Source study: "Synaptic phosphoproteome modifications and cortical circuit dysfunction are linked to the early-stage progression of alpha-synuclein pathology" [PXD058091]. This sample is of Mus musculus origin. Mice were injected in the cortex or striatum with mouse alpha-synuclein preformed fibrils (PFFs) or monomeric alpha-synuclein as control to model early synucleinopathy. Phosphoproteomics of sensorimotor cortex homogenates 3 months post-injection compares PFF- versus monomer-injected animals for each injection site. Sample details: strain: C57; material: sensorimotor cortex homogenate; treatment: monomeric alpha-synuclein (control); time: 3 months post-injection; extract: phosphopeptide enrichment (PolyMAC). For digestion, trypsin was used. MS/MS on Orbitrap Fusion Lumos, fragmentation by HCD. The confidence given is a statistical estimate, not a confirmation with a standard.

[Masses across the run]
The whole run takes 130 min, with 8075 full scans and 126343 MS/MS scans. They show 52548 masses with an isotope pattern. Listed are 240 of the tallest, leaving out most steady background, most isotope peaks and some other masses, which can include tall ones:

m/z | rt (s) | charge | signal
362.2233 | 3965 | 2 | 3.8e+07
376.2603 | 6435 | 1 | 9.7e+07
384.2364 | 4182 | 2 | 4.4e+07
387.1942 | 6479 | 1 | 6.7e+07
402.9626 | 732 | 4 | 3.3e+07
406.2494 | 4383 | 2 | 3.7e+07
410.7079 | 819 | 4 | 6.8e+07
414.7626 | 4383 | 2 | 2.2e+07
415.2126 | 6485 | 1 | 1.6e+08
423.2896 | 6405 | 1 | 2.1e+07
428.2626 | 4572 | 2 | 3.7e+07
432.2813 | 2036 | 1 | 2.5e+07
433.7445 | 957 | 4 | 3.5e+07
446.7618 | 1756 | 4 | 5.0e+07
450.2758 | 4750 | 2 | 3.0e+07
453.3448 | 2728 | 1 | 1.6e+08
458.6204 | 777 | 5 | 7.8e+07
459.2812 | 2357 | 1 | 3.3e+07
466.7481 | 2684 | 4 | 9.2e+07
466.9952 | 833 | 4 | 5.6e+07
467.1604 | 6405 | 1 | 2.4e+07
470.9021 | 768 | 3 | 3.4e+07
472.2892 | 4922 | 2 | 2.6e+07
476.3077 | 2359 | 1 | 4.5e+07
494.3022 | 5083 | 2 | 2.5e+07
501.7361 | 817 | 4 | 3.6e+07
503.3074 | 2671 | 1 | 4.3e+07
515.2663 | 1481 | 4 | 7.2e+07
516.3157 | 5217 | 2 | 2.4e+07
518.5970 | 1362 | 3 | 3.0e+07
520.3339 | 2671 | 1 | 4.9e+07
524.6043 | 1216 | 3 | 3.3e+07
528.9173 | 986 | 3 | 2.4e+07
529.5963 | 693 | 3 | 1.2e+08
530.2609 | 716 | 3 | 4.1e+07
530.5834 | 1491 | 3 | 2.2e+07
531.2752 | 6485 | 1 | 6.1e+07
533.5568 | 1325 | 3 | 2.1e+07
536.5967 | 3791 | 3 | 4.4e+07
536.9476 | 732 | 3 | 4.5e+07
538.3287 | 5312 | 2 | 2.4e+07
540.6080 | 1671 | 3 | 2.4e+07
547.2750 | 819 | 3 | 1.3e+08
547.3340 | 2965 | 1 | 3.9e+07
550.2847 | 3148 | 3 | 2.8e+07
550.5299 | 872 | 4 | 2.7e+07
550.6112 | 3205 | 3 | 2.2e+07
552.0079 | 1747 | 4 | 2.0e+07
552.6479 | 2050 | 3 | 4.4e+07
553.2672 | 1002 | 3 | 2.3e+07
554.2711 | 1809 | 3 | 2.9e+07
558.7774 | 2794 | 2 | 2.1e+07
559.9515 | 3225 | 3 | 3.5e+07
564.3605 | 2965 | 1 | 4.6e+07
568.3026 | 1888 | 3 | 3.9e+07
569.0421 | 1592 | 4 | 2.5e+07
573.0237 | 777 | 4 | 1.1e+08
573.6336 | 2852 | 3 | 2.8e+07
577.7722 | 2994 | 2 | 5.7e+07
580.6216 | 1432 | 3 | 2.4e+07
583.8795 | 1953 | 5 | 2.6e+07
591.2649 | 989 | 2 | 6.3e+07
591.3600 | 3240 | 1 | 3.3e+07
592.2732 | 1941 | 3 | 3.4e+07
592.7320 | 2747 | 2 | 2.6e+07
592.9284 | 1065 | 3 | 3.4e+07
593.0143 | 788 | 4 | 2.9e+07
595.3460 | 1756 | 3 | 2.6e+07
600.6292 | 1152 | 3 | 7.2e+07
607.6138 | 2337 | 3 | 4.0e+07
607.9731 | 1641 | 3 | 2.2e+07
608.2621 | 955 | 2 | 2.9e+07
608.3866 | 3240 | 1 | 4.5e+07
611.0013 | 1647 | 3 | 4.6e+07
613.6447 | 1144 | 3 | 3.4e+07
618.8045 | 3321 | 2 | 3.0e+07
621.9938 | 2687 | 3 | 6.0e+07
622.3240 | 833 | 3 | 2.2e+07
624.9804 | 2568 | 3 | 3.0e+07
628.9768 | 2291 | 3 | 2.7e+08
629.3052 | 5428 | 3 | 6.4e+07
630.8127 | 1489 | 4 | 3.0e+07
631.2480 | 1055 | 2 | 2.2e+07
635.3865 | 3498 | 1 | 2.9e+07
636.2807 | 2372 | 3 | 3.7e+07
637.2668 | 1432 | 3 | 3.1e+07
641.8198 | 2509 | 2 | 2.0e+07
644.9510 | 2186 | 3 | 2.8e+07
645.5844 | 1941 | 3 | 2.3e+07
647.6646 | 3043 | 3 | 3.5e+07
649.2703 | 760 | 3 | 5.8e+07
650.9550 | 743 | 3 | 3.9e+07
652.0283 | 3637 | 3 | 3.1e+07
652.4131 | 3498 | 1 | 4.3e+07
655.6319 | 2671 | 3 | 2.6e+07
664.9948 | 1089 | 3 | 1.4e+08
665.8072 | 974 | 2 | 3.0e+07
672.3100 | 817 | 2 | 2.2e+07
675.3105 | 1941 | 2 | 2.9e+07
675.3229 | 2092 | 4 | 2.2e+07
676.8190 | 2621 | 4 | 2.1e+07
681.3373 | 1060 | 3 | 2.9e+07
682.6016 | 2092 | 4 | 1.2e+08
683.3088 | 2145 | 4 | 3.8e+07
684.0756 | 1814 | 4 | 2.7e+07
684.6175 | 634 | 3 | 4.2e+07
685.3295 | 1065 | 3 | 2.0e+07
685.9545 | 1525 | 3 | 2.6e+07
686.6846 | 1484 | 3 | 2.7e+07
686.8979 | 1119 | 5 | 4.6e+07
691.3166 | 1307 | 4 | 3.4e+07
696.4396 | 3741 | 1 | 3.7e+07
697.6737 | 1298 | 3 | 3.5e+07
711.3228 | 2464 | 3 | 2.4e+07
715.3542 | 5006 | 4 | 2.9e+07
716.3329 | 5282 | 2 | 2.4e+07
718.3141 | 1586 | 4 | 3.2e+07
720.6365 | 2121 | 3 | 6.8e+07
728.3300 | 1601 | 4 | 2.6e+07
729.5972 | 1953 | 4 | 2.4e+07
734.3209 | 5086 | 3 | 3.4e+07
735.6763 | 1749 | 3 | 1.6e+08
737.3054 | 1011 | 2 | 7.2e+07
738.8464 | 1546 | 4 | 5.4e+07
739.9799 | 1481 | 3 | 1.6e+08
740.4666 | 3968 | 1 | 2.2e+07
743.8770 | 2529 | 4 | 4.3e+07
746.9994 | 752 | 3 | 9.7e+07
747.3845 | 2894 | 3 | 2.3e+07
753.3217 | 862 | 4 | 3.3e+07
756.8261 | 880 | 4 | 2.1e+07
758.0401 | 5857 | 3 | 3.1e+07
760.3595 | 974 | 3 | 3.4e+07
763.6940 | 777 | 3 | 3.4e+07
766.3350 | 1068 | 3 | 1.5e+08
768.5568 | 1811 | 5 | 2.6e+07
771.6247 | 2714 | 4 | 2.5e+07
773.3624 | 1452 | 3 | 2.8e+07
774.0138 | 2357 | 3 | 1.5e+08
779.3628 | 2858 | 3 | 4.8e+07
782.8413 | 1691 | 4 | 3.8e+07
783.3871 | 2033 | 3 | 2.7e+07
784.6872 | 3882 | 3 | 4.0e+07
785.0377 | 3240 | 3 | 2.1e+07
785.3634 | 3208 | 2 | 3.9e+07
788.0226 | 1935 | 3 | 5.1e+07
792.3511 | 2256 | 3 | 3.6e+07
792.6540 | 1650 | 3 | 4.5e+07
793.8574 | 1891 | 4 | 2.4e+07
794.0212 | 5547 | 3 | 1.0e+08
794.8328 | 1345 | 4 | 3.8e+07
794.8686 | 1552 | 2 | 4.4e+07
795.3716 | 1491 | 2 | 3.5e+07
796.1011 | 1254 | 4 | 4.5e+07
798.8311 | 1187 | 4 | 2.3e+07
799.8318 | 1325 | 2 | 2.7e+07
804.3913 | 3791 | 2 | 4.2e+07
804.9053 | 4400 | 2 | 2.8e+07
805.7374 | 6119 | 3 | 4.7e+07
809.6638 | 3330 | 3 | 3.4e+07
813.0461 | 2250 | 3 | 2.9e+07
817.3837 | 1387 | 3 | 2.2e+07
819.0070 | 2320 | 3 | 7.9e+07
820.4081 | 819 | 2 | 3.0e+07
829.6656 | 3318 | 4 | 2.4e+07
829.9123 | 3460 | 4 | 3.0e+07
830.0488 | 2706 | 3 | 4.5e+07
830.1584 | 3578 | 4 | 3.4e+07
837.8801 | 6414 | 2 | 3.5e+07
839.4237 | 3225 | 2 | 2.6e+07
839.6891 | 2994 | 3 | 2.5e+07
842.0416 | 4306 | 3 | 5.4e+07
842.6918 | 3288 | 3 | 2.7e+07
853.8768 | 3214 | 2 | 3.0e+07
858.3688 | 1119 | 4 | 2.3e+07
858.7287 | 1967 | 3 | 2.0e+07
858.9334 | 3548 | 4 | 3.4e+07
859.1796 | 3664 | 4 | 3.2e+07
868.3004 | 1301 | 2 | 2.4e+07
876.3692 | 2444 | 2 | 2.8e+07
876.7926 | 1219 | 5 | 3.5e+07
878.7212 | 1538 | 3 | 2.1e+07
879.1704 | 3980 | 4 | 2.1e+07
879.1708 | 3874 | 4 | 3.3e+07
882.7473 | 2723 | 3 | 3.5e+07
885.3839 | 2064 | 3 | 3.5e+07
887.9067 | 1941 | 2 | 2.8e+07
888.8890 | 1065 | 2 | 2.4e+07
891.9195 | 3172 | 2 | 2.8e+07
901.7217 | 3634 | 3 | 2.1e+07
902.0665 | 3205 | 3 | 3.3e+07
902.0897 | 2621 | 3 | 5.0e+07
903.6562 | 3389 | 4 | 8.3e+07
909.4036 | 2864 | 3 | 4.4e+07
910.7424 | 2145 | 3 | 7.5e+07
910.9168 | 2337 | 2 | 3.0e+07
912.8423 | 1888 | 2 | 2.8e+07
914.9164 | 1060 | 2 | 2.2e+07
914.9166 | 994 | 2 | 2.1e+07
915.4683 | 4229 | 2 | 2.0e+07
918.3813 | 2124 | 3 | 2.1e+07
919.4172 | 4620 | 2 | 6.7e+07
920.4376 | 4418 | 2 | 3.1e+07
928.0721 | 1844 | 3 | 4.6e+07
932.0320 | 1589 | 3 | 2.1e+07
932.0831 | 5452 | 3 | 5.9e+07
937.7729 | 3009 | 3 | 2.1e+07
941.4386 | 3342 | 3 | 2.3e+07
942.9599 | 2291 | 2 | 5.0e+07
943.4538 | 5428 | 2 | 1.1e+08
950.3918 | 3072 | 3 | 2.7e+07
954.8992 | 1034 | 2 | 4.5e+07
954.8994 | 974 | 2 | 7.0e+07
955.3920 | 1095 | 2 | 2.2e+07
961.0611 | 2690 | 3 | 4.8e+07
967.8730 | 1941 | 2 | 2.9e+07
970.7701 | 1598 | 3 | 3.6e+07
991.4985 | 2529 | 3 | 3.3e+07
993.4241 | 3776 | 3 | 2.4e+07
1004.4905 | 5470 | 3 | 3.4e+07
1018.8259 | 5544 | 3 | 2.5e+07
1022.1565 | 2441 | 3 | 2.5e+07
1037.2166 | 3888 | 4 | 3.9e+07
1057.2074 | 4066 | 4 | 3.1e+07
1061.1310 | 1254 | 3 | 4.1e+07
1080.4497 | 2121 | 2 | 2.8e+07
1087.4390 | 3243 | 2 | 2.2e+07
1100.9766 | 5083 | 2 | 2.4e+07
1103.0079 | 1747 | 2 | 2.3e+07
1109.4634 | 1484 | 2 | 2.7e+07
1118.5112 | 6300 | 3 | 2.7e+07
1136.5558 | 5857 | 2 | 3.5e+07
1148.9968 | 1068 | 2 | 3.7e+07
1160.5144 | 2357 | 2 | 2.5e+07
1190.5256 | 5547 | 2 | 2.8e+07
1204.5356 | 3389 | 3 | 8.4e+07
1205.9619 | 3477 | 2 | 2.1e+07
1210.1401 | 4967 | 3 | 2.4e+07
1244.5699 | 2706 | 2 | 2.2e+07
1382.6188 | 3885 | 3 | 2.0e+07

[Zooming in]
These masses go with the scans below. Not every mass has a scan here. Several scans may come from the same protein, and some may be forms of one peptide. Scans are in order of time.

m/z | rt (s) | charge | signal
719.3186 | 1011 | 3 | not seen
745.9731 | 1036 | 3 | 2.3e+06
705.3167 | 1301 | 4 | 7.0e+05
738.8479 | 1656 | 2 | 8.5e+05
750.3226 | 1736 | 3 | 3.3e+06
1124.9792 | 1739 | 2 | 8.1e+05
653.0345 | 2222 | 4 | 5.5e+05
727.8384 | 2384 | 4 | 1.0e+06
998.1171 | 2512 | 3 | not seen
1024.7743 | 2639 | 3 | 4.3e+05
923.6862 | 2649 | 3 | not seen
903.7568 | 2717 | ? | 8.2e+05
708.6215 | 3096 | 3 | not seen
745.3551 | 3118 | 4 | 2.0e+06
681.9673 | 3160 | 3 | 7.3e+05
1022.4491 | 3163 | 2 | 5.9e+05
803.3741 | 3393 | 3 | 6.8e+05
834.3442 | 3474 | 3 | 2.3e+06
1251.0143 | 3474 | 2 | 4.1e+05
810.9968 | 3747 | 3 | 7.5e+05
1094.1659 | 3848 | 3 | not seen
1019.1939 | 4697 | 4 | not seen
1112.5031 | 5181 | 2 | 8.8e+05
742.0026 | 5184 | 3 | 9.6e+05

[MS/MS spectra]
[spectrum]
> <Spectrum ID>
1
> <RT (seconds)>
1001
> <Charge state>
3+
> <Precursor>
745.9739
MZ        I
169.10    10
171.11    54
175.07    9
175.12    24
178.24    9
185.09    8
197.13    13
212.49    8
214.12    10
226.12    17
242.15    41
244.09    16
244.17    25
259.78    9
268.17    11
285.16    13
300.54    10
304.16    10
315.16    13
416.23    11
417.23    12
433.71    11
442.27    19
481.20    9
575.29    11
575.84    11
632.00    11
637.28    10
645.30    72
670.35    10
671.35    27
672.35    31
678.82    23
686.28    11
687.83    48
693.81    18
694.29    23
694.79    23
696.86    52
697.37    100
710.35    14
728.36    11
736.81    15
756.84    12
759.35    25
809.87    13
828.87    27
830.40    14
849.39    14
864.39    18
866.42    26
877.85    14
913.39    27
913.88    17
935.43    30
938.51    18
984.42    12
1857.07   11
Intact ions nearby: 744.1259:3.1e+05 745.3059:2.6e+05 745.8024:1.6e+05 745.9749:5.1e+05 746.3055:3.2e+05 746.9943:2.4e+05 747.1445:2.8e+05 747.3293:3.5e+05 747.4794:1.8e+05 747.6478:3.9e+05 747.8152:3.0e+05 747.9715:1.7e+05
Match: VAAAAGSGPS[+79.9663]PPC[+57.0215]S[+79.9663]PGHDRER (80%); else VAAAAGS[+79.9663]GPSPPC[+57.0215]S[+79.9663]PGHDRER (20%)
Protein: Phosphatidylinositol 4-kinase type 2-alpha (Pi4k2a, Q2TBE6)
Marked peaks (top candidate): 645.30 y11-H3PO4++; 171.11 b2; 242.15 b3; 935.43 y8-H3PO4; 913.39 y17-H3PO4++; 866.42 y7; 175.12 y1; 694.79 y11++ isotope; 694.29 y11++; 849.39 y7-NH3; 877.85 y16-H3PO4++; 285.16 int AAAA; 984.42 y19-H3PO4++; 433.71 y7++; 575.29 y4; 304.16 y2; 214.12 int AAA

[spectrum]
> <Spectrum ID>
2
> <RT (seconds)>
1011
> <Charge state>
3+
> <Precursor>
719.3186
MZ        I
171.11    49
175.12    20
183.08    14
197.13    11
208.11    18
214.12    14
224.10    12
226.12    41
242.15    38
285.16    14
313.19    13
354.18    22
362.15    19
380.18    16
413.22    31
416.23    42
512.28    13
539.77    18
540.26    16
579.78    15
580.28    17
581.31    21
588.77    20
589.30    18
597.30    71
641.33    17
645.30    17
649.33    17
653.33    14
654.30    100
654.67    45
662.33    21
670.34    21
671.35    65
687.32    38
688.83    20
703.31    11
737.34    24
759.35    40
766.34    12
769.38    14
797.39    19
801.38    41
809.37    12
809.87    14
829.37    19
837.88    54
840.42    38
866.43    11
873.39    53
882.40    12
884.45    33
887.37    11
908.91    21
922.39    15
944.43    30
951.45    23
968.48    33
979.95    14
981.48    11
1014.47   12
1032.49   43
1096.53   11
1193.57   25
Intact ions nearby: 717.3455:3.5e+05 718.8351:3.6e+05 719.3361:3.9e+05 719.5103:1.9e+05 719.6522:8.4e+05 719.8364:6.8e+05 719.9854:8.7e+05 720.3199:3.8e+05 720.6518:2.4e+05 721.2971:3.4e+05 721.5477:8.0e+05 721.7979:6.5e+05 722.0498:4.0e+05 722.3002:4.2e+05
Match: VAAAAGSGPS[+79.9663]PPC[+57.0215]SPGHDRER (75%); else VAAAAGSGPSPPC[+57.0215]S[+79.9663]PGHDRER (15%); else VAAAAGS[+79.9663]GPSPPC[+57.0215]SPGHDRER (5%)
Protein: Phosphatidylinositol 4-kinase type 2-alpha (Pi4k2a, Q2TBE6)
Marked peaks (top candidate): 654.30 y11++; 837.88 y16-H3PO4++; 873.39 y17-H3PO4++; 171.11 b2; 242.15 b3; 944.43 y19-H3PO4++; 737.34 y13-H3PO4++; 908.91 y18-H3PO4++; 175.12 y1; 645.30 y11-H2O++; 922.39 y17++; 979.95 y20-H3PO4++; 214.12 int AAA; 769.38 y6; 285.16 int AAAA; 809.87 y15-H3PO4++ isotope; 313.19 b4; 809.37 y15-H3PO4++; 866.43 y7

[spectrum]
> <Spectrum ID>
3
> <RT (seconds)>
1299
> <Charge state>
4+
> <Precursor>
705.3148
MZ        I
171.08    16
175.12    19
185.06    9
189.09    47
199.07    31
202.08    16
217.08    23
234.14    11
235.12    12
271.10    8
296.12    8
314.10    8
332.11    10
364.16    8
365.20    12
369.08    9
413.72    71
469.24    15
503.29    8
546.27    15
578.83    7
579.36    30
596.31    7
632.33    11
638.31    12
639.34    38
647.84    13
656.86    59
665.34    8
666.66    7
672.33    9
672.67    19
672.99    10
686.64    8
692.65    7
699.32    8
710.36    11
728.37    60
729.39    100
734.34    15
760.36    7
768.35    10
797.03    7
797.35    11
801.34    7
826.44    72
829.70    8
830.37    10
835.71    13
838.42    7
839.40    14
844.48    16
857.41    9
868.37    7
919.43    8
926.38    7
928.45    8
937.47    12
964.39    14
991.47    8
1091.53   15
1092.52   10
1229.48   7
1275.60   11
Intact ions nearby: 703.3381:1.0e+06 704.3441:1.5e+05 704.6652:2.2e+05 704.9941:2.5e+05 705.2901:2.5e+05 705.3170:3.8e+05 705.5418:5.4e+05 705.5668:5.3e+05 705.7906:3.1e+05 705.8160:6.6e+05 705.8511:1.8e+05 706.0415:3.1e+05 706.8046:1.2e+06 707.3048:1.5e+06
Match: SNS[+79.9663]PENRVPTQQSEDDQPPEEAKR (90%)
Protein: 480-kDa ankyrinG (Ank3, W6PPR4)
Marked peaks: 729.39 y6; 826.44 y7; 413.72 y7++; 175.12 y1; 202.08 b2; 469.24 y8-NH3++; 964.39 b8; 365.20 y6++; 937.47 y8-NH3; 632.33 y5; 332.11 int SED; 369.08 b3; 185.06 b2-NH3; 314.10 int SED-H2O; 271.10 b3-H3PO4; 503.29 y4; 596.31 int PENRV

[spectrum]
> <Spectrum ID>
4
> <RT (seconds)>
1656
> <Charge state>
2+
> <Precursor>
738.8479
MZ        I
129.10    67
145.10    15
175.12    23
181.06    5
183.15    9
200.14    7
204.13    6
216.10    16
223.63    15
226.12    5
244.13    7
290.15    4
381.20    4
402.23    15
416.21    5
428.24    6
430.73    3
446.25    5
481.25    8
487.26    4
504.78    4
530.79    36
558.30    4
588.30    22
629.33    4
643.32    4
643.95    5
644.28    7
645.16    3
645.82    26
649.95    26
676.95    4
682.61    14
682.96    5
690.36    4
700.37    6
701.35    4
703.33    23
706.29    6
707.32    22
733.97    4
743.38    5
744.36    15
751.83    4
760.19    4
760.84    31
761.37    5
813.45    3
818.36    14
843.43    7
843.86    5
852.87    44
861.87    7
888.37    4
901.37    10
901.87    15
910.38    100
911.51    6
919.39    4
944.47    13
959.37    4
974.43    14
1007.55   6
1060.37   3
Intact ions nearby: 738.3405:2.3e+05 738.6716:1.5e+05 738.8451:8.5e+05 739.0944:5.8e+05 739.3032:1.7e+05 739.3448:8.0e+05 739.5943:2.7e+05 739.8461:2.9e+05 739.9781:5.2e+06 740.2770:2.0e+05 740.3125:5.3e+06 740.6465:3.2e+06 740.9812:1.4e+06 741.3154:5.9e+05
Match: SSQS[+79.9663]PPLAAAGPSAR (80%); else S[+79.9663]SQSPPLAAAGPSAR (10%)
Protein: E3 ubiquitin-protein ligase TTC3 (Ttc3, O88196)
Marked peaks (top candidate): 175.12 y1; 901.37 b9-H2O; 700.37 y8; 1007.55 y11; 919.39 b9; 558.30 y6; 629.33 y7; 487.26 y5; 813.45 y9

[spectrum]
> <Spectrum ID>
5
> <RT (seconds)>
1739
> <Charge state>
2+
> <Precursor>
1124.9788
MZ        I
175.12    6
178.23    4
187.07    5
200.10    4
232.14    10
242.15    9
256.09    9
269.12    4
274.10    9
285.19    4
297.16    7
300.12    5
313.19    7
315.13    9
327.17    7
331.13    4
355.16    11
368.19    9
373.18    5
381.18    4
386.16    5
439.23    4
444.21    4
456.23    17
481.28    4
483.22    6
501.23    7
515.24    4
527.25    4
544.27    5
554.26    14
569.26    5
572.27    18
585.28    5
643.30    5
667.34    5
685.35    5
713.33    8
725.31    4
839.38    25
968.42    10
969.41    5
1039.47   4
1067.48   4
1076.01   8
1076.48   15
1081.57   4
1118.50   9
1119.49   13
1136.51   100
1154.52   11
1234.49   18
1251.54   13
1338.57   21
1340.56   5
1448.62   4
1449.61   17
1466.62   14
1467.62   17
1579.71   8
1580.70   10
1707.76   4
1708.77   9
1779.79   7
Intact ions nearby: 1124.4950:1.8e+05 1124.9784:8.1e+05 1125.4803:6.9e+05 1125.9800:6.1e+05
Match: ADSVAGAIQSDPAEGS[+79.9663]QESHGR (99%)
Protein: Receptor-type tyrosine-protein phosphatase N2 (Ptprn2, P80560)
Marked peaks: 1136.51 y11-H3PO4; 839.38 y8-H3PO4; 1338.57 y13-H3PO4; 1234.49 y11; 572.27 b7; 1467.62 y14-H3PO4 isotope; 456.23 y4; 1466.62 y14-H3PO4; 554.26 b7-H2O; 1251.54 y12-H3PO4; 355.16 b4-H2O; 968.42 y9-H3PO4; 232.14 y2; 242.15 int IQ; 274.10 b3; 256.09 b3-H2O; 1579.71 y15-H3PO4; 713.33 y6; 501.23 b6; 313.19 int AIQ; 175.12 y1; 483.22 b6-H2O; 544.27 a7; 685.35 b8; 667.34 b8-H2O; 187.07 b2; 373.18 b4; 300.12 int SDP; 585.28 y5; 1707.76 y17-H3PO4; 1039.47 y10-H3PO4; 331.13 int QSD; 444.21 b5; 200.10 int AGA

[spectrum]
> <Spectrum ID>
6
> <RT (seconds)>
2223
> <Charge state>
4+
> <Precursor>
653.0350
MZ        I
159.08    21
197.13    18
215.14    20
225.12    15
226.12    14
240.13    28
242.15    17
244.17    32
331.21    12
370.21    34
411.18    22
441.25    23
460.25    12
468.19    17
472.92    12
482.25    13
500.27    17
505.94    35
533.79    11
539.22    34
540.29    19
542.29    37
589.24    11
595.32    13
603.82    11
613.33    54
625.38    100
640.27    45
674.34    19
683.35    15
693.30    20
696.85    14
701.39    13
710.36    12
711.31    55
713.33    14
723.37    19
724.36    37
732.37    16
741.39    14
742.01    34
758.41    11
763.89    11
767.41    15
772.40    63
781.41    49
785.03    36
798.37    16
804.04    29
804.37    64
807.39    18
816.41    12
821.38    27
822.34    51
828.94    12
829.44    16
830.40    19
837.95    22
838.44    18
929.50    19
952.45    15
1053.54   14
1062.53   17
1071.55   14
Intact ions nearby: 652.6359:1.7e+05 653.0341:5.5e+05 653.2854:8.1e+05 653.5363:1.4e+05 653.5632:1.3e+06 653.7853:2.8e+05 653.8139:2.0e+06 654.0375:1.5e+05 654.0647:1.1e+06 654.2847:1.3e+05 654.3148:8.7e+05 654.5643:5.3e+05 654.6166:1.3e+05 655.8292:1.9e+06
Match: TGESARSEDDAAS[+79.9663]GEHDIQIEGVR (75%); else TGES[+79.9663]ARSEDDAASGEHDIQIEGVR (10%); else TGESARS[+79.9663]EDDAASGEHDIQIEGVR (5%)
Protein: Synaptic vesicle 2-related protein (Svop, Q8BFT9)
Marked peaks (top candidate): 159.08 b2; 929.50 y8; 732.37 y14-H3PO4++; 696.85 y13-H3PO4++; 701.39 y6; 331.21 y3; 460.25 y4; 533.79 y9++

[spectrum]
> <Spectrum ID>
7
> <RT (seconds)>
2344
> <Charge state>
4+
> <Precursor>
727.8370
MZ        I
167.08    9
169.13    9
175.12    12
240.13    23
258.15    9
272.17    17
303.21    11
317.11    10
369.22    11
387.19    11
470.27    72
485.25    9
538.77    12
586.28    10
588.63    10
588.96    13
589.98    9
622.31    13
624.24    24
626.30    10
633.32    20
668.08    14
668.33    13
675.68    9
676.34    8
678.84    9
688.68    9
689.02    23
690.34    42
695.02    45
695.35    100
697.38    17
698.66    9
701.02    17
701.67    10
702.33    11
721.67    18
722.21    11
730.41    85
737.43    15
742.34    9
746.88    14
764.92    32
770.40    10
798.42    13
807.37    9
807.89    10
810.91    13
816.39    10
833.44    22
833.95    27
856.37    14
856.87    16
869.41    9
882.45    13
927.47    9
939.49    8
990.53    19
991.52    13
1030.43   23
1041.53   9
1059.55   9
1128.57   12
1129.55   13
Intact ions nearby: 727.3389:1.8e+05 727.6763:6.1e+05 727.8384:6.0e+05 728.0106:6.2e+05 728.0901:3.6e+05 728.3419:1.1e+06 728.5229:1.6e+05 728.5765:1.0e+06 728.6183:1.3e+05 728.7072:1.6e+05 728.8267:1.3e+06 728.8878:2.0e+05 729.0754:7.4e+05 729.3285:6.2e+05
Match: EKEPTKPLES[+79.9663]PTS[+79.9663]PVSNETTSSFKK (55%); else EKEPTKPLES[+79.9663]PT[+79.9663]SPVSNETTSSFKK (10%); else EKEPT[+79.9663]KPLES[+79.9663]PTSPVSNETTSSFKK (10%); else EKEPT[+79.9663]KPLESPTS[+79.9663]PVSNETTSSFKK (5%)
Protein: A-kinase anchor protein 12 (Akap12, Q9WTQ5), if the peptide is right
Marked peaks (top candidate): 240.13 b2-H2O; 697.38 y6; 798.42 y7; 1128.57 y10; 387.19 b3; 927.47 y8; 258.15 b2; 1041.53 y9

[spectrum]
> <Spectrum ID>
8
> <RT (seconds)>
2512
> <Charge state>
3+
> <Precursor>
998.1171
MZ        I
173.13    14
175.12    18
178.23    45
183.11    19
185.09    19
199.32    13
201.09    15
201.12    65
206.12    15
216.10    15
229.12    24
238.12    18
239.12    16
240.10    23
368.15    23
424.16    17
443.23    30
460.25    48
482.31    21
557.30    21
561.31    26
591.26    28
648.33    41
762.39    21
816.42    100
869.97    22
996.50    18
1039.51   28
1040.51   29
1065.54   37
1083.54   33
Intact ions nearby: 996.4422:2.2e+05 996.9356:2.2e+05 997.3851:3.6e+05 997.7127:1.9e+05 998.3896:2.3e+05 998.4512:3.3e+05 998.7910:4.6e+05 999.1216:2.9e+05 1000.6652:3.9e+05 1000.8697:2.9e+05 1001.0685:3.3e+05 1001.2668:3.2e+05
Match: EVLGQQGYIGHGGDPSSEPTS[+79.9663]PASTPSTR (80%); else EVLGQQGYIGHGGDPSSEPT[+79.9663]SPASTPSTR (10%)
Protein: Tripartite motif-containing protein 46 (Trim46, Q7TNM2)
Marked peaks (top candidate): 816.42 y8; 201.12 a2; 460.25 y4; 648.33 y6; 1083.54 y11-H3PO4; 443.23 y4-NH3; 591.26 y11++; 561.31 y5; 229.12 b2; 185.09 int PS; 175.12 y1

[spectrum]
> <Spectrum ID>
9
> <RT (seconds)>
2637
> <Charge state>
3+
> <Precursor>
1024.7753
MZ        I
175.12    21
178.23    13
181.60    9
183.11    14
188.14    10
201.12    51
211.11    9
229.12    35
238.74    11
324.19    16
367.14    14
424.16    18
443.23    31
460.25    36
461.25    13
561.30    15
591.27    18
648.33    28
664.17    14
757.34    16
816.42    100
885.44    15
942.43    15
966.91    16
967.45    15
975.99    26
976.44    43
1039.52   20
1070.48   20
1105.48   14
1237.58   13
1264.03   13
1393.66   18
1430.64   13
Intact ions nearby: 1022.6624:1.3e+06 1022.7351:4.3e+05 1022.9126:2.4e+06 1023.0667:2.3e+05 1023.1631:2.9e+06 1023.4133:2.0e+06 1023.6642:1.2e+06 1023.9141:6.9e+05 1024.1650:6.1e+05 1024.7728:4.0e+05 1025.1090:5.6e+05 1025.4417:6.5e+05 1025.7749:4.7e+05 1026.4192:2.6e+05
Match: EVLGQQGYIGHGGDPSS[+79.9663]EPTS[+79.9663]PASTPSTR (55%); else EVLGQQGYIGHGGDPS[+79.9663]SEPTS[+79.9663]PASTPSTR (20%); else EVLGQQGY[+79.9663]IGHGGDPSSEPTS[+79.9663]PASTPSTR (10%)
Protein: Tripartite motif-containing protein 46 (Trim46, Q7TNM2)
Marked peaks (top candidate): 816.42 y8; 201.12 a2; 460.25 y4; 229.12 b2; 443.23 y4-NH3; 648.33 y6; 175.12 y1; 591.27 y11++; 1393.66 b14-H2O; 324.19 b3-H2O; 561.30 y5; 885.44 y9-H3PO4; 211.11 b2-H2O

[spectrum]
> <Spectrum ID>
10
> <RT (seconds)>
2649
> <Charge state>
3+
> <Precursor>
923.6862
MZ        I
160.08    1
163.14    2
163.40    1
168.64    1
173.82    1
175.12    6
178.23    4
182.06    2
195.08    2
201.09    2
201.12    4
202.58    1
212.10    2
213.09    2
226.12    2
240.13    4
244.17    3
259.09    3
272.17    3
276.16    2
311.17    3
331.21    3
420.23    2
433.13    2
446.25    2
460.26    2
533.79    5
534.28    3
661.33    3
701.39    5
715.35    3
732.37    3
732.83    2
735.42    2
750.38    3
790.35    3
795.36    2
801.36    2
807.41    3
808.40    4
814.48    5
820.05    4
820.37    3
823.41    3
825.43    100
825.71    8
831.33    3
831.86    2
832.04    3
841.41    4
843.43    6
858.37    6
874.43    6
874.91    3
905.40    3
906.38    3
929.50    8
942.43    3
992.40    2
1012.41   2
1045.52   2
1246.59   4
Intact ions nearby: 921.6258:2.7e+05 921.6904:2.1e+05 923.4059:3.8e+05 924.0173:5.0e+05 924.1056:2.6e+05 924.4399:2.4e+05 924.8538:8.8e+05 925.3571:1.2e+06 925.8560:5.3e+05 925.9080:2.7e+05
Match: T[+79.9663]GESARS[+79.9663]EDDAAS[+79.9663]GEHDIQIEGVR (35%); else T[+79.9663]GES[+79.9663]ARSEDDAAS[+79.9663]GEHDIQIEGVR (30%); else TGES[+79.9663]ARS[+79.9663]EDDAAS[+79.9663]GEHDIQIEGVR (20%)
Protein: Synaptic vesicle 2-related protein (Svop, Q8BFT9)
Marked peaks (top candidate): 929.50 y8; 175.12 y1; 701.39 y6; 533.79 y9++; 814.48 y7; 331.21 y3; 732.37 y14-H3PO4++; 661.33 y12-H3PO4++

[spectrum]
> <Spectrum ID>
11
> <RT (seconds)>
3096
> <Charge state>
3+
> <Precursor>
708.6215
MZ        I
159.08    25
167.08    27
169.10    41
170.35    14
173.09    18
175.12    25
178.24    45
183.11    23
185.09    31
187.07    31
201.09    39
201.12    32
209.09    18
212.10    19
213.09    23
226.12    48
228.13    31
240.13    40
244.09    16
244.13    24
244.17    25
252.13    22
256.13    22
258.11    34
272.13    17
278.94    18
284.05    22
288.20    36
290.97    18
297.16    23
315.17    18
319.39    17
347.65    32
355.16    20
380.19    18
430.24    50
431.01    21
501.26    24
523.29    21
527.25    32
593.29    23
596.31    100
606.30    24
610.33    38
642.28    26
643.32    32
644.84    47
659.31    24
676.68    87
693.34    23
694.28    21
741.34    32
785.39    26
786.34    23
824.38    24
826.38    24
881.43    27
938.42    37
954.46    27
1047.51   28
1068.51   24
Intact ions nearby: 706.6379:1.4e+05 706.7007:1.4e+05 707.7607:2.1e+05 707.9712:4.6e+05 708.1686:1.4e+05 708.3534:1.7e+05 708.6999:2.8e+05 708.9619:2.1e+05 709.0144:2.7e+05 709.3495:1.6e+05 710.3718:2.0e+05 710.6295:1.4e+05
Match: INSVSSQFS[+79.9663]DGPMPS[+79.9663]PSAR (60%); else INSVSS[+79.9663]QFSDGPMPS[+79.9663]PSAR (20%); else INSVS[+79.9663]SQFSDGPMPS[+79.9663]PSAR (5%)
Protein: Receptor-type tyrosine-protein phosphatase N2 (Ptprn2, P80560)
Marked peaks (top candidate): 596.31 y6-H3PO4; 430.24 y4; 347.65 y6++; 228.13 b2; 881.43 y9-H3PO4; 175.12 y1; 501.26 b5; 297.16 b3-H2O; 694.28 y6; 315.17 b3

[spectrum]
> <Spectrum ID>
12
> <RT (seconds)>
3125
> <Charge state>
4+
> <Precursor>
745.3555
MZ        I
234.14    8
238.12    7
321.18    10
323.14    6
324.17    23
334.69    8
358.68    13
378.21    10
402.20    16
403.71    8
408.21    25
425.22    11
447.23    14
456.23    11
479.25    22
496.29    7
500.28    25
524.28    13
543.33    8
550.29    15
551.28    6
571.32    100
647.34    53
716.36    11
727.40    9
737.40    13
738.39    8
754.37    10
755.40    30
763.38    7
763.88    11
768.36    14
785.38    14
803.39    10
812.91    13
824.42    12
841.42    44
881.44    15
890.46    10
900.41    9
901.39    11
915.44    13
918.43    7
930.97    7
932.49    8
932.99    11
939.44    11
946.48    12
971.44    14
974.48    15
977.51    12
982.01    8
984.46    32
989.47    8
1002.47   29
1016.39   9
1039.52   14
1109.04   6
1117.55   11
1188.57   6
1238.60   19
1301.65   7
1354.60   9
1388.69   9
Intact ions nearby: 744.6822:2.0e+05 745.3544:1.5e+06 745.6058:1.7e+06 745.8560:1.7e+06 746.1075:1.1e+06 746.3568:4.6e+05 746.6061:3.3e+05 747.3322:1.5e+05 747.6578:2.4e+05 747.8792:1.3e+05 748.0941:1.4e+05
Match: RLTEAPSC[+57.0215]SVSISHVGPIADSS[+79.9663]PAASSSK (98%)
Protein: PHD finger protein 24 (Phf24, Q80TL4)
Marked peaks: 571.32 b5; 647.34 y7; 841.42 b16++; 984.46 b9-H2O; 755.40 b7; 1002.47 b9; 500.28 b4; 408.21 y4; 324.17 y7++; 479.25 y5; 402.20 y9-H3PO4++; 881.44 b17-NH3++; 550.29 y6; 1039.52 b20++; 737.40 b7-H2O; 915.44 b8; 812.91 b15++; 358.68 y8-H3PO4++; 946.48 b18++; 939.44 y19++; 1117.55 b22-H3PO4++; 425.22 int SISH; 716.36 y8-H3PO4; 763.88 b14++ isotope; 754.37 b14-H2O++; 803.39 y9-H3PO4; 321.18 y3; 890.46 y19-H3PO4++; 378.21 b7++; 1388.69 b13; 1016.39 y10; 1354.60 y14; 982.01 b19++; 989.47 y11-H3PO4; 334.69 b6++; 234.14 y2; 543.33 a5; 763.38 b14++; 918.43 y10-H3PO4; 1301.65 b12; 1188.57 b11

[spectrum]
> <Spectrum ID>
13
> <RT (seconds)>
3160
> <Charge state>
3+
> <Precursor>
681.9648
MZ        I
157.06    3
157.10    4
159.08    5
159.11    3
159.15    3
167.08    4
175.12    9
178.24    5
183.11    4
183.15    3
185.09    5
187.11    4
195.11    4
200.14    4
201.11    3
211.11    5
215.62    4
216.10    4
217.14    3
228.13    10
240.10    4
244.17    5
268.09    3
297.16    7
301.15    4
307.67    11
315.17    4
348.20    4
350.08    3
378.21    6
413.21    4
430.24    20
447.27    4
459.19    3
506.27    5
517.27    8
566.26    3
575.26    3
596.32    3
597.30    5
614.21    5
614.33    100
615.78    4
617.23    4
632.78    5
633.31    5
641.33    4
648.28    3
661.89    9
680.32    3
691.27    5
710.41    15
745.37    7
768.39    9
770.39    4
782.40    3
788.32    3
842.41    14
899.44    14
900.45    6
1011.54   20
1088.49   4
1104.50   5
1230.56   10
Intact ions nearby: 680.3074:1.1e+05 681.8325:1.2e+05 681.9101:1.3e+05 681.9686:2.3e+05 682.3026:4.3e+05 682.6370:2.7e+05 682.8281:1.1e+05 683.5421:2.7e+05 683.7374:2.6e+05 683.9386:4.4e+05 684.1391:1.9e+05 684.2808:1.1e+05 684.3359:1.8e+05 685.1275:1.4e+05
Match: INSVSSQFS[+79.9663]DGPMPSPSAR (95%)
Protein: Receptor-type tyrosine-protein phosphatase N2 (Ptprn2, P80560)
Marked peaks: 614.33 y6; 430.24 y4; 899.44 y9; 842.41 y8; 307.67 y6++; 228.13 b2; 1230.56 y12-H3PO4; 175.12 y1; 517.27 y5; 297.16 b3-H2O; 745.37 y7; 1104.50 b11-H3PO4; 185.09 int PS; 159.08 int SA; 597.30 y6-NH3; 211.11 b2-NH3; 615.78 y12-H3PO4++; 157.10 int PS-CO; 216.10 int SQ; 187.11 int SV; 215.62 y4++; 301.15 int NSV; 167.08 int PS-H2O; 413.21 y4-NH3; 315.17 b3; 200.14 a2; 596.32 y6-H2O; 159.11 int SV-CO

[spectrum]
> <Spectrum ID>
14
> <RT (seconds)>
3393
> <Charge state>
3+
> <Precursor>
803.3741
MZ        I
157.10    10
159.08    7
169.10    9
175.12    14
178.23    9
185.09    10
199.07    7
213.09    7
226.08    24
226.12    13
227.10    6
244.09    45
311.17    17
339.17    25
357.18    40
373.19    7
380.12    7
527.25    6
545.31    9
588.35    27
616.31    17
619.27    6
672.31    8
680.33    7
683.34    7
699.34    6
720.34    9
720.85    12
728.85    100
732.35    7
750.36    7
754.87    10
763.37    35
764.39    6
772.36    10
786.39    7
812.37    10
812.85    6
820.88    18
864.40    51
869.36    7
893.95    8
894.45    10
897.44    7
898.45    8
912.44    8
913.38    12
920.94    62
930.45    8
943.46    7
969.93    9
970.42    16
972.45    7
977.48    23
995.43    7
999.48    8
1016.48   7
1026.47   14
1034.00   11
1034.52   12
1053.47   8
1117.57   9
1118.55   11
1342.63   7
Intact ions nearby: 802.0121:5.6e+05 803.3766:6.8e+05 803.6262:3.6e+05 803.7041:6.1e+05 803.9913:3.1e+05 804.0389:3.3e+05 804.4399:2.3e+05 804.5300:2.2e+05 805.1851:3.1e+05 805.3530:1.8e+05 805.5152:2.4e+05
Match: ENLLLSDS[+79.9663]PPC[+57.0215]RENDAIQTR (99%)
Protein: Rho-associated protein kinase 2 (Rock2, P70336)
Marked peaks: 728.85 y12++; 920.94 y16-H3PO4++; 864.40 y15-H3PO4++; 244.09 b2; 357.18 b3; 763.37 y13-H3PO4++; 588.35 y5; 339.17 b3-H2O; 226.08 b2-H2O; 977.48 y17-H3PO4++; 820.88 y14-H3PO4++; 1026.47 y17++; 175.12 y1; 913.38 y15++; 720.85 y12-NH3++ isotope; 969.93 y16++; 720.34 y12-NH3++; 680.33 y11++; 1342.63 y11-NH3

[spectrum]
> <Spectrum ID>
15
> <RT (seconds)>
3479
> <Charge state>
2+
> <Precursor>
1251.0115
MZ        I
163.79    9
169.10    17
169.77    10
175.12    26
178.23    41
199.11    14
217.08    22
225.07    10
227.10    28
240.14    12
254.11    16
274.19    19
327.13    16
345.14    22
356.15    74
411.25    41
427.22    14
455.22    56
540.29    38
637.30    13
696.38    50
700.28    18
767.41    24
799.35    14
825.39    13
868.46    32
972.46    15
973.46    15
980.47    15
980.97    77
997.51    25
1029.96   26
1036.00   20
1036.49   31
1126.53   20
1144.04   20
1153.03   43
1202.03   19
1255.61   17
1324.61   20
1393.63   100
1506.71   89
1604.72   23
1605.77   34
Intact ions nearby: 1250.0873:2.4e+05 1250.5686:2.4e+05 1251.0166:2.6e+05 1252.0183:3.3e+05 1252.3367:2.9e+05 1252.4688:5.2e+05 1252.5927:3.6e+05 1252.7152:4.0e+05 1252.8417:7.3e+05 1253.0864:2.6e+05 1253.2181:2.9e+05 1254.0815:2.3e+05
Match: SEQPEEVLS[+79.9663]S[+79.9663]EEETAGVEHVR (99%)
Protein: Receptor-type tyrosine-protein phosphatase N2 (Ptprn2, P80560)
Marked peaks: 356.15 int PEE; 455.22 int PEEV; 696.38 y6; 411.25 y3; 540.29 y4; 868.46 y8; 1029.96 y18-H3PO4++; 175.12 y1; 997.51 y9; 767.41 y7; 345.14 b3; 217.08 b2; 1324.61 y12-H3PO4; 274.19 y2; 1202.03 precursor-H3PO4++; 700.28 b6; 1255.61 y11; 327.13 b3-H2O; 980.47 y9-NH3; 799.35 b7

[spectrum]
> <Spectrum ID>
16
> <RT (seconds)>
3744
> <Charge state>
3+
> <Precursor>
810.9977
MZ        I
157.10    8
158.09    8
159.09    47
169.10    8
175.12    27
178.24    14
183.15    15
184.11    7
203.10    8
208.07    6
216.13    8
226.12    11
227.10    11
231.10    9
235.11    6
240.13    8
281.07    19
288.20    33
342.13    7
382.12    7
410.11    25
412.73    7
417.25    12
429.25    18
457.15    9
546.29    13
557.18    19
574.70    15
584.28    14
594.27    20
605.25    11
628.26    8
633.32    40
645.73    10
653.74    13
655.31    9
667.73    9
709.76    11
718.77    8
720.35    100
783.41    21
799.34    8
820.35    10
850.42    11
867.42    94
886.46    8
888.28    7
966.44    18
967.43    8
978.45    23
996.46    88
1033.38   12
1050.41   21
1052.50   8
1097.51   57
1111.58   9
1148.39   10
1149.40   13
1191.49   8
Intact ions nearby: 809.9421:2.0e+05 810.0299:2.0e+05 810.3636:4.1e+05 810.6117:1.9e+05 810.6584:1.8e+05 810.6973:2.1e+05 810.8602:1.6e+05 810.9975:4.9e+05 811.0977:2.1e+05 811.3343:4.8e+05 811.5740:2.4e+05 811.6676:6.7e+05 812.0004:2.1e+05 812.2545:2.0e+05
Match: SDKGHS[+79.9663]PEDDWTEFSSEEIR (80%); else S[+79.9663]DKGHSPEDDWTEFSSEEIR (20%)
Protein: 480-kDa ankyrinG (Ank3, W6PPR4)
Marked peaks (top candidate): 720.35 y6; 867.42 y7; 996.46 y8; 1097.51 y9; 159.09 imm. W; 633.32 y5; 288.20 y2; 175.12 y1; 978.45 y8-H2O; 1050.41 b10-H3PO4; 594.27 b6-H3PO4; 574.70 b10++; 1149.40 b10 isotope; 546.29 y4; 417.25 y3; 227.10 int PE; 1148.39 b10; 820.35 b8-H3PO4; 231.10 int TE; 667.73 b11++; 457.15 int PEDD; 203.10 int TE-CO; 158.09 y1-NH3; 235.11 int FS

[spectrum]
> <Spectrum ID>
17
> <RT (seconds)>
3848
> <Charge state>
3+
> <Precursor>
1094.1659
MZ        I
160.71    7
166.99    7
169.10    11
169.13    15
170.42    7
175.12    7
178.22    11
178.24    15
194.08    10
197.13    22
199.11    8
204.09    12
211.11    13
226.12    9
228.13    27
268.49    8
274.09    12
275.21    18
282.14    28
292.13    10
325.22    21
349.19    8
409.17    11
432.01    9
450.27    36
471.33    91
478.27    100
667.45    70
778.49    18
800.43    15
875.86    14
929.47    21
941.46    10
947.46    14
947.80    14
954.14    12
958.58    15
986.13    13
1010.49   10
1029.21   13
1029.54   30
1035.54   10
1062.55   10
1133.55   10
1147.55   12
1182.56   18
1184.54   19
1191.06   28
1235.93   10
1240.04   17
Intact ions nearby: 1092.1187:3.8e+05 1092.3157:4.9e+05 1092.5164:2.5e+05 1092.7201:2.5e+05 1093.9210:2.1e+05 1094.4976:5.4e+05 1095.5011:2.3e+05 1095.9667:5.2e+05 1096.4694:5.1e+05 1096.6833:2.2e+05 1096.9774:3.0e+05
Match: VQPPS[+79.9663]PVPPGAEASDSSDDES[+79.9663]LYQPVPVKK (10%); else VQPPS[+79.9663]PVPPGAEASDSS[+79.9663]DDESLYQPVPVKK (10%); else VQPPS[+79.9663]PVPPGAEAS[+79.9663]DSSDDESLYQPVPVKK (10%); else VQPPS[+79.9663]PVPPGAEASDS[+79.9663]SDDESLYQPVPVKK (10%)
Protein: 480-kDa ankyrinG (Ank3, W6PPR4), if the peptide is right
Marked peaks (top candidate): 471.33 y4; 667.45 y6; 228.13 b2; 325.22 int PVK; 778.49 y7-NH3; 275.21 y2; 1240.04 y23-NH3++; 958.58 y8; 211.11 b2-NH3; 226.12 int PGA

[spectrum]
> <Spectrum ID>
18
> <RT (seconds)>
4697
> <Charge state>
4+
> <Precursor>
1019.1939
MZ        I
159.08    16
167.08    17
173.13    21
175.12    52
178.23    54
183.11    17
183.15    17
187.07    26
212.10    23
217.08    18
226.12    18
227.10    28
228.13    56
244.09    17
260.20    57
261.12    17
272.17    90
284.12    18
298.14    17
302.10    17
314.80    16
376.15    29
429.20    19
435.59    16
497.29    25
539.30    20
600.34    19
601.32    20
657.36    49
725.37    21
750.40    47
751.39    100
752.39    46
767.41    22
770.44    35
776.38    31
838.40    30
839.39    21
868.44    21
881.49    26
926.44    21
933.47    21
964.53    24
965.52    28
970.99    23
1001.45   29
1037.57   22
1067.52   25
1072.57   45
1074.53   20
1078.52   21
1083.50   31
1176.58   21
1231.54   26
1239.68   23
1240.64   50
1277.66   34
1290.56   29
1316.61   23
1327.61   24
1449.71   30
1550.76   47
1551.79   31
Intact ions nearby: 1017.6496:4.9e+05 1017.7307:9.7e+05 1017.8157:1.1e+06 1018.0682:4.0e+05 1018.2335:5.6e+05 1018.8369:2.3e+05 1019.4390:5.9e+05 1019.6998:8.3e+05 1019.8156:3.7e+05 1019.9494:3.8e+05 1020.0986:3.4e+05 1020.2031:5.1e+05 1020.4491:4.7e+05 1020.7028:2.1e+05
Match: ASAPEKLS[+79.9663]DGEYIS[+79.9663]DGEEGEDAITGDTDKYLGPQDLK (40%); else ASAPEKLS[+79.9663]DGEY[+79.9663]ISDGEEGEDAITGDTDKYLGPQDLK (25%); else ASAPEKLSDGEY[+79.9663]IS[+79.9663]DGEEGEDAITGDTDKYLGPQDLK (5%); else AS[+79.9663]APEKLSDGEYIS[+79.9663]DGEEGEDAITGDTDKYLGPQDLK (5%)
Protein: 480-kDa ankyrinG (Ank3, W6PPR4), if the peptide is right
Marked peaks (top candidate): 260.20 y2; 657.36 y6; 1550.76 y14; 770.44 y7; 1277.66 y11; 1449.71 y13; 1067.52 b11-H3PO4; 212.10 b3-H2O; 725.37 y13++; 600.34 y5; 159.08 b2

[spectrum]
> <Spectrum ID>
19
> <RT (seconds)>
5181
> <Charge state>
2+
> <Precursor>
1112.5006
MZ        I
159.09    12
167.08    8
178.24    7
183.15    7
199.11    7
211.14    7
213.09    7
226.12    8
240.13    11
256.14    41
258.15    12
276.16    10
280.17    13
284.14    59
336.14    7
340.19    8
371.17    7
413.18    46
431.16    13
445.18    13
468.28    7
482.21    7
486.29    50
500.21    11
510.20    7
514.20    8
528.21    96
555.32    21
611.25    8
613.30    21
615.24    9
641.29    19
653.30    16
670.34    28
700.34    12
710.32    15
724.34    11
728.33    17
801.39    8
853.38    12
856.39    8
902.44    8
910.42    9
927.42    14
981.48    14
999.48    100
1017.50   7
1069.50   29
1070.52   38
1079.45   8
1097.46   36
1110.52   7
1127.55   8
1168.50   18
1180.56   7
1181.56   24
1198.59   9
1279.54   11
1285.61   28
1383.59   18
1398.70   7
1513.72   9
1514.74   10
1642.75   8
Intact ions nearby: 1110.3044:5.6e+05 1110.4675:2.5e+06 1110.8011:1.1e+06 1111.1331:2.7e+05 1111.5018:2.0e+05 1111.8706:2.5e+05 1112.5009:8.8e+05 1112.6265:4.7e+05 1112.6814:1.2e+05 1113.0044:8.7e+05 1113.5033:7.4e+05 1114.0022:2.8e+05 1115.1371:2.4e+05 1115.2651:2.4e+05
Match: LSPWEDLSQAPTMDS[+79.9663]PLEK (99%)
Protein: Phospholipid phosphatase-related protein type 2 (Plppr2, Q8VCY8)
Marked peaks: 999.48 y9-H3PO4; 528.21 int PWED; 284.14 int PW; 486.29 y4; 413.18 int PWE; 256.14 int PW-CO; 1070.52 y10-H3PO4; 1097.46 y9; 670.34 y6-H3PO4; 1285.61 y12-H3PO4; 555.32 y5-H3PO4; 613.30 b5; 641.29 int PWEDL; 1168.50 y10; 1383.59 y12; 728.33 b6; 653.30 y5; 710.32 b6-H2O; 431.16 int WED; 280.17 b3-H2O; 445.18 int PTMD; 700.34 a6; 258.15 y2-H2O; 159.09 imm. W; 500.21 int SPWE; 1279.54 y11-NH3; 276.16 y2; 1513.72 y14-H3PO4; 1198.59 y11-H3PO4; 1079.45 y9-H2O; 1127.55 b10; 801.39 y7-H3PO4; 340.19 int PLE; 902.44 y8-H3PO4; 211.14 int PL; 371.17 int SPW; 468.28 y4-H2O; 199.11 int PT; 1398.70 y13-H3PO4; 1110.52 b10-NH3; 183.15 int PL-CO

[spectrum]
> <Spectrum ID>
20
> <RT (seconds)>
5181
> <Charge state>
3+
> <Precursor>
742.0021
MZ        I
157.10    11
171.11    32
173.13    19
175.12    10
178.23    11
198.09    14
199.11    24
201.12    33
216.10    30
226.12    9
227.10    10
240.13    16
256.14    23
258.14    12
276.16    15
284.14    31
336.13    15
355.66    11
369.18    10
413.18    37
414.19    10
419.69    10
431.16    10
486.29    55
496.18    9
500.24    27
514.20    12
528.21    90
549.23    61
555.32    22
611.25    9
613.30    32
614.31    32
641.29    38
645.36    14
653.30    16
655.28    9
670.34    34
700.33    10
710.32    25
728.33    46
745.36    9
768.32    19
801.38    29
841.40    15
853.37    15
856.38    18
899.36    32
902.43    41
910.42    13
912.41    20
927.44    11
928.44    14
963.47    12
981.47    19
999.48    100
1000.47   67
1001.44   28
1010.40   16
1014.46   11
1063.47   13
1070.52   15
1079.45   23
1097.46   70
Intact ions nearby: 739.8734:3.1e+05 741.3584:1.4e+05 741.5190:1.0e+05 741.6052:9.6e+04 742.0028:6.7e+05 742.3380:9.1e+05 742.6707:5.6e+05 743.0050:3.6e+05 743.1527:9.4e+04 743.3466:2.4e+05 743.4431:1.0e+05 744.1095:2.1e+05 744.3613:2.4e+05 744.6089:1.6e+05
The same neutral mass as scan 19, in a different charge state and at about the same time. The peaks in common include scan 19's b5, b6, y2, y4, y5 and y9.
Match: LSPWEDLSQAPTMDS[+79.9663]PLEK (99%)
Protein: Phospholipid phosphatase-related protein type 2 (Plppr2, Q8VCY8)
Marked peaks: 999.48 y9-H3PO4; 528.21 int PWED; 1097.46 y9; 549.23 y9++; 486.29 y4; 728.33 b6; 902.43 y8-H3PO4; 641.29 int PWEDL; 413.18 int PWE; 670.34 y6-H3PO4; 201.12 b2; 613.30 b5; 171.11 int PT-CO; 899.36 y7; 284.14 int PW; 216.10 int SQ; 801.38 y7-H3PO4; 500.24 y9-H3PO4++; 710.32 b6-H2O; 199.11 int PT; 256.14 int PW-CO; 1079.45 y9-H2O; 555.32 y5-H3PO4; 768.32 y6; 173.13 a2; 653.30 y5; 841.40 b7; 1070.52 y10-H3PO4; 276.16 y2; 928.44 b8; 198.09 int SQ-H2O; 910.42 b8-H2O; 258.14 y2-H2O; 700.33 a6; 431.16 int WED

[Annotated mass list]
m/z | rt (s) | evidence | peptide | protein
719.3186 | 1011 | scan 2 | VAAAAGSGPS[+79.9663]PPC[+57.0215]SPGHDRER (site uncertain) | Pi4k2a
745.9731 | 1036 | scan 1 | VAAAAGSGPS[+79.9663]PPC[+57.0215]S[+79.9663]PGHDRER (site uncertain) | Pi4k2a
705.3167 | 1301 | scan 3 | SNS[+79.9663]PENRVPTQQSEDDQPPEEAKR | Ank3
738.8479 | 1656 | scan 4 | SSQS[+79.9663]PPLAAAGPSAR (site uncertain) | Ttc3
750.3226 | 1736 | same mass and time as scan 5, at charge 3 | ADSVAGAIQSDPAEGS[+79.9663]QESHGR | Ptprn2
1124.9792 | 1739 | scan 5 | ADSVAGAIQSDPAEGS[+79.9663]QESHGR | Ptprn2
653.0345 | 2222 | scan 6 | TGESARSEDDAAS[+79.9663]GEHDIQIEGVR (site uncertain) | Svop
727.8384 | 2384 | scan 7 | EKEPTKPLES[+79.9663]PTS[+79.9663]PVSNETTSSFKK (uncertain) | Akap12, if the peptide is right
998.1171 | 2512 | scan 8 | EVLGQQGYIGHGGDPSSEPTS[+79.9663]PASTPSTR (site uncertain) | Trim46
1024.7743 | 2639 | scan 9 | EVLGQQGYIGHGGDPSS[+79.9663]EPTS[+79.9663]PASTPSTR (site uncertain) | Trim46
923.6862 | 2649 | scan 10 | T[+79.9663]GESARS[+79.9663]EDDAAS[+79.9663]GEHDIQIEGVR (site uncertain) | Svop
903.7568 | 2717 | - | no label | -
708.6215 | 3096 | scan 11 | INSVSSQFS[+79.9663]DGPMPS[+79.9663]PSAR (site uncertain) | Ptprn2
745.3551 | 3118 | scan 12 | RLTEAPSC[+57.0215]SVSISHVGPIADSS[+79.9663]PAASSSK | Phf24
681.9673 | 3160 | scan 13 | INSVSSQFS[+79.9663]DGPMPSPSAR | Ptprn2
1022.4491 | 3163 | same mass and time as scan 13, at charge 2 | INSVSSQFS[+79.9663]DGPMPSPSAR | Ptprn2
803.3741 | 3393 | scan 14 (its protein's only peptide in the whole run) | ENLLLSDS[+79.9663]PPC[+57.0215]RENDAIQTR | Rock2 (rests on one peptide)
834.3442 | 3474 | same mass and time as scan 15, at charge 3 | SEQPEEVLS[+79.9663]S[+79.9663]EEETAGVEHVR | Ptprn2
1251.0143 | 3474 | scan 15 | SEQPEEVLS[+79.9663]S[+79.9663]EEETAGVEHVR | Ptprn2
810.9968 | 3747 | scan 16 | SDKGHS[+79.9663]PEDDWTEFSSEEIR (site uncertain) | Ank3
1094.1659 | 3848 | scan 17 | VQPPS[+79.9663]PVPPGAEASDSSDDES[+79.9663]LYQPVPVKK (only a guess) | Ank3, if the peptide is right
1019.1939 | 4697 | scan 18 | ASAPEKLS[+79.9663]DGEYIS[+79.9663]DGEEGEDAITGDTDKYLGPQDLK (only a guess) | Ank3, if the peptide is right
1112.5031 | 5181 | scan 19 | LSPWEDLSQAPTMDS[+79.9663]PLEK | Plppr2
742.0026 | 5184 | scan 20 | LSPWEDLSQAPTMDS[+79.9663]PLEK | Plppr2

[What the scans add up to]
- Scans 3 and 16: 2 peptides of 480-kDa ankyrinG (Ank3, W6PPR4). These scans cover residues 1978-1997 and 2660-2683 of its 4332 residues. Scans 17 and 18 may belong here too.
- Scans 5, 11, 13 and 15: 3 peptides of Receptor-type tyrosine-protein phosphatase N2 (Ptprn2, P80560). These scans cover residues 324-345, 414-434 and 676-694 of its 1001 residues.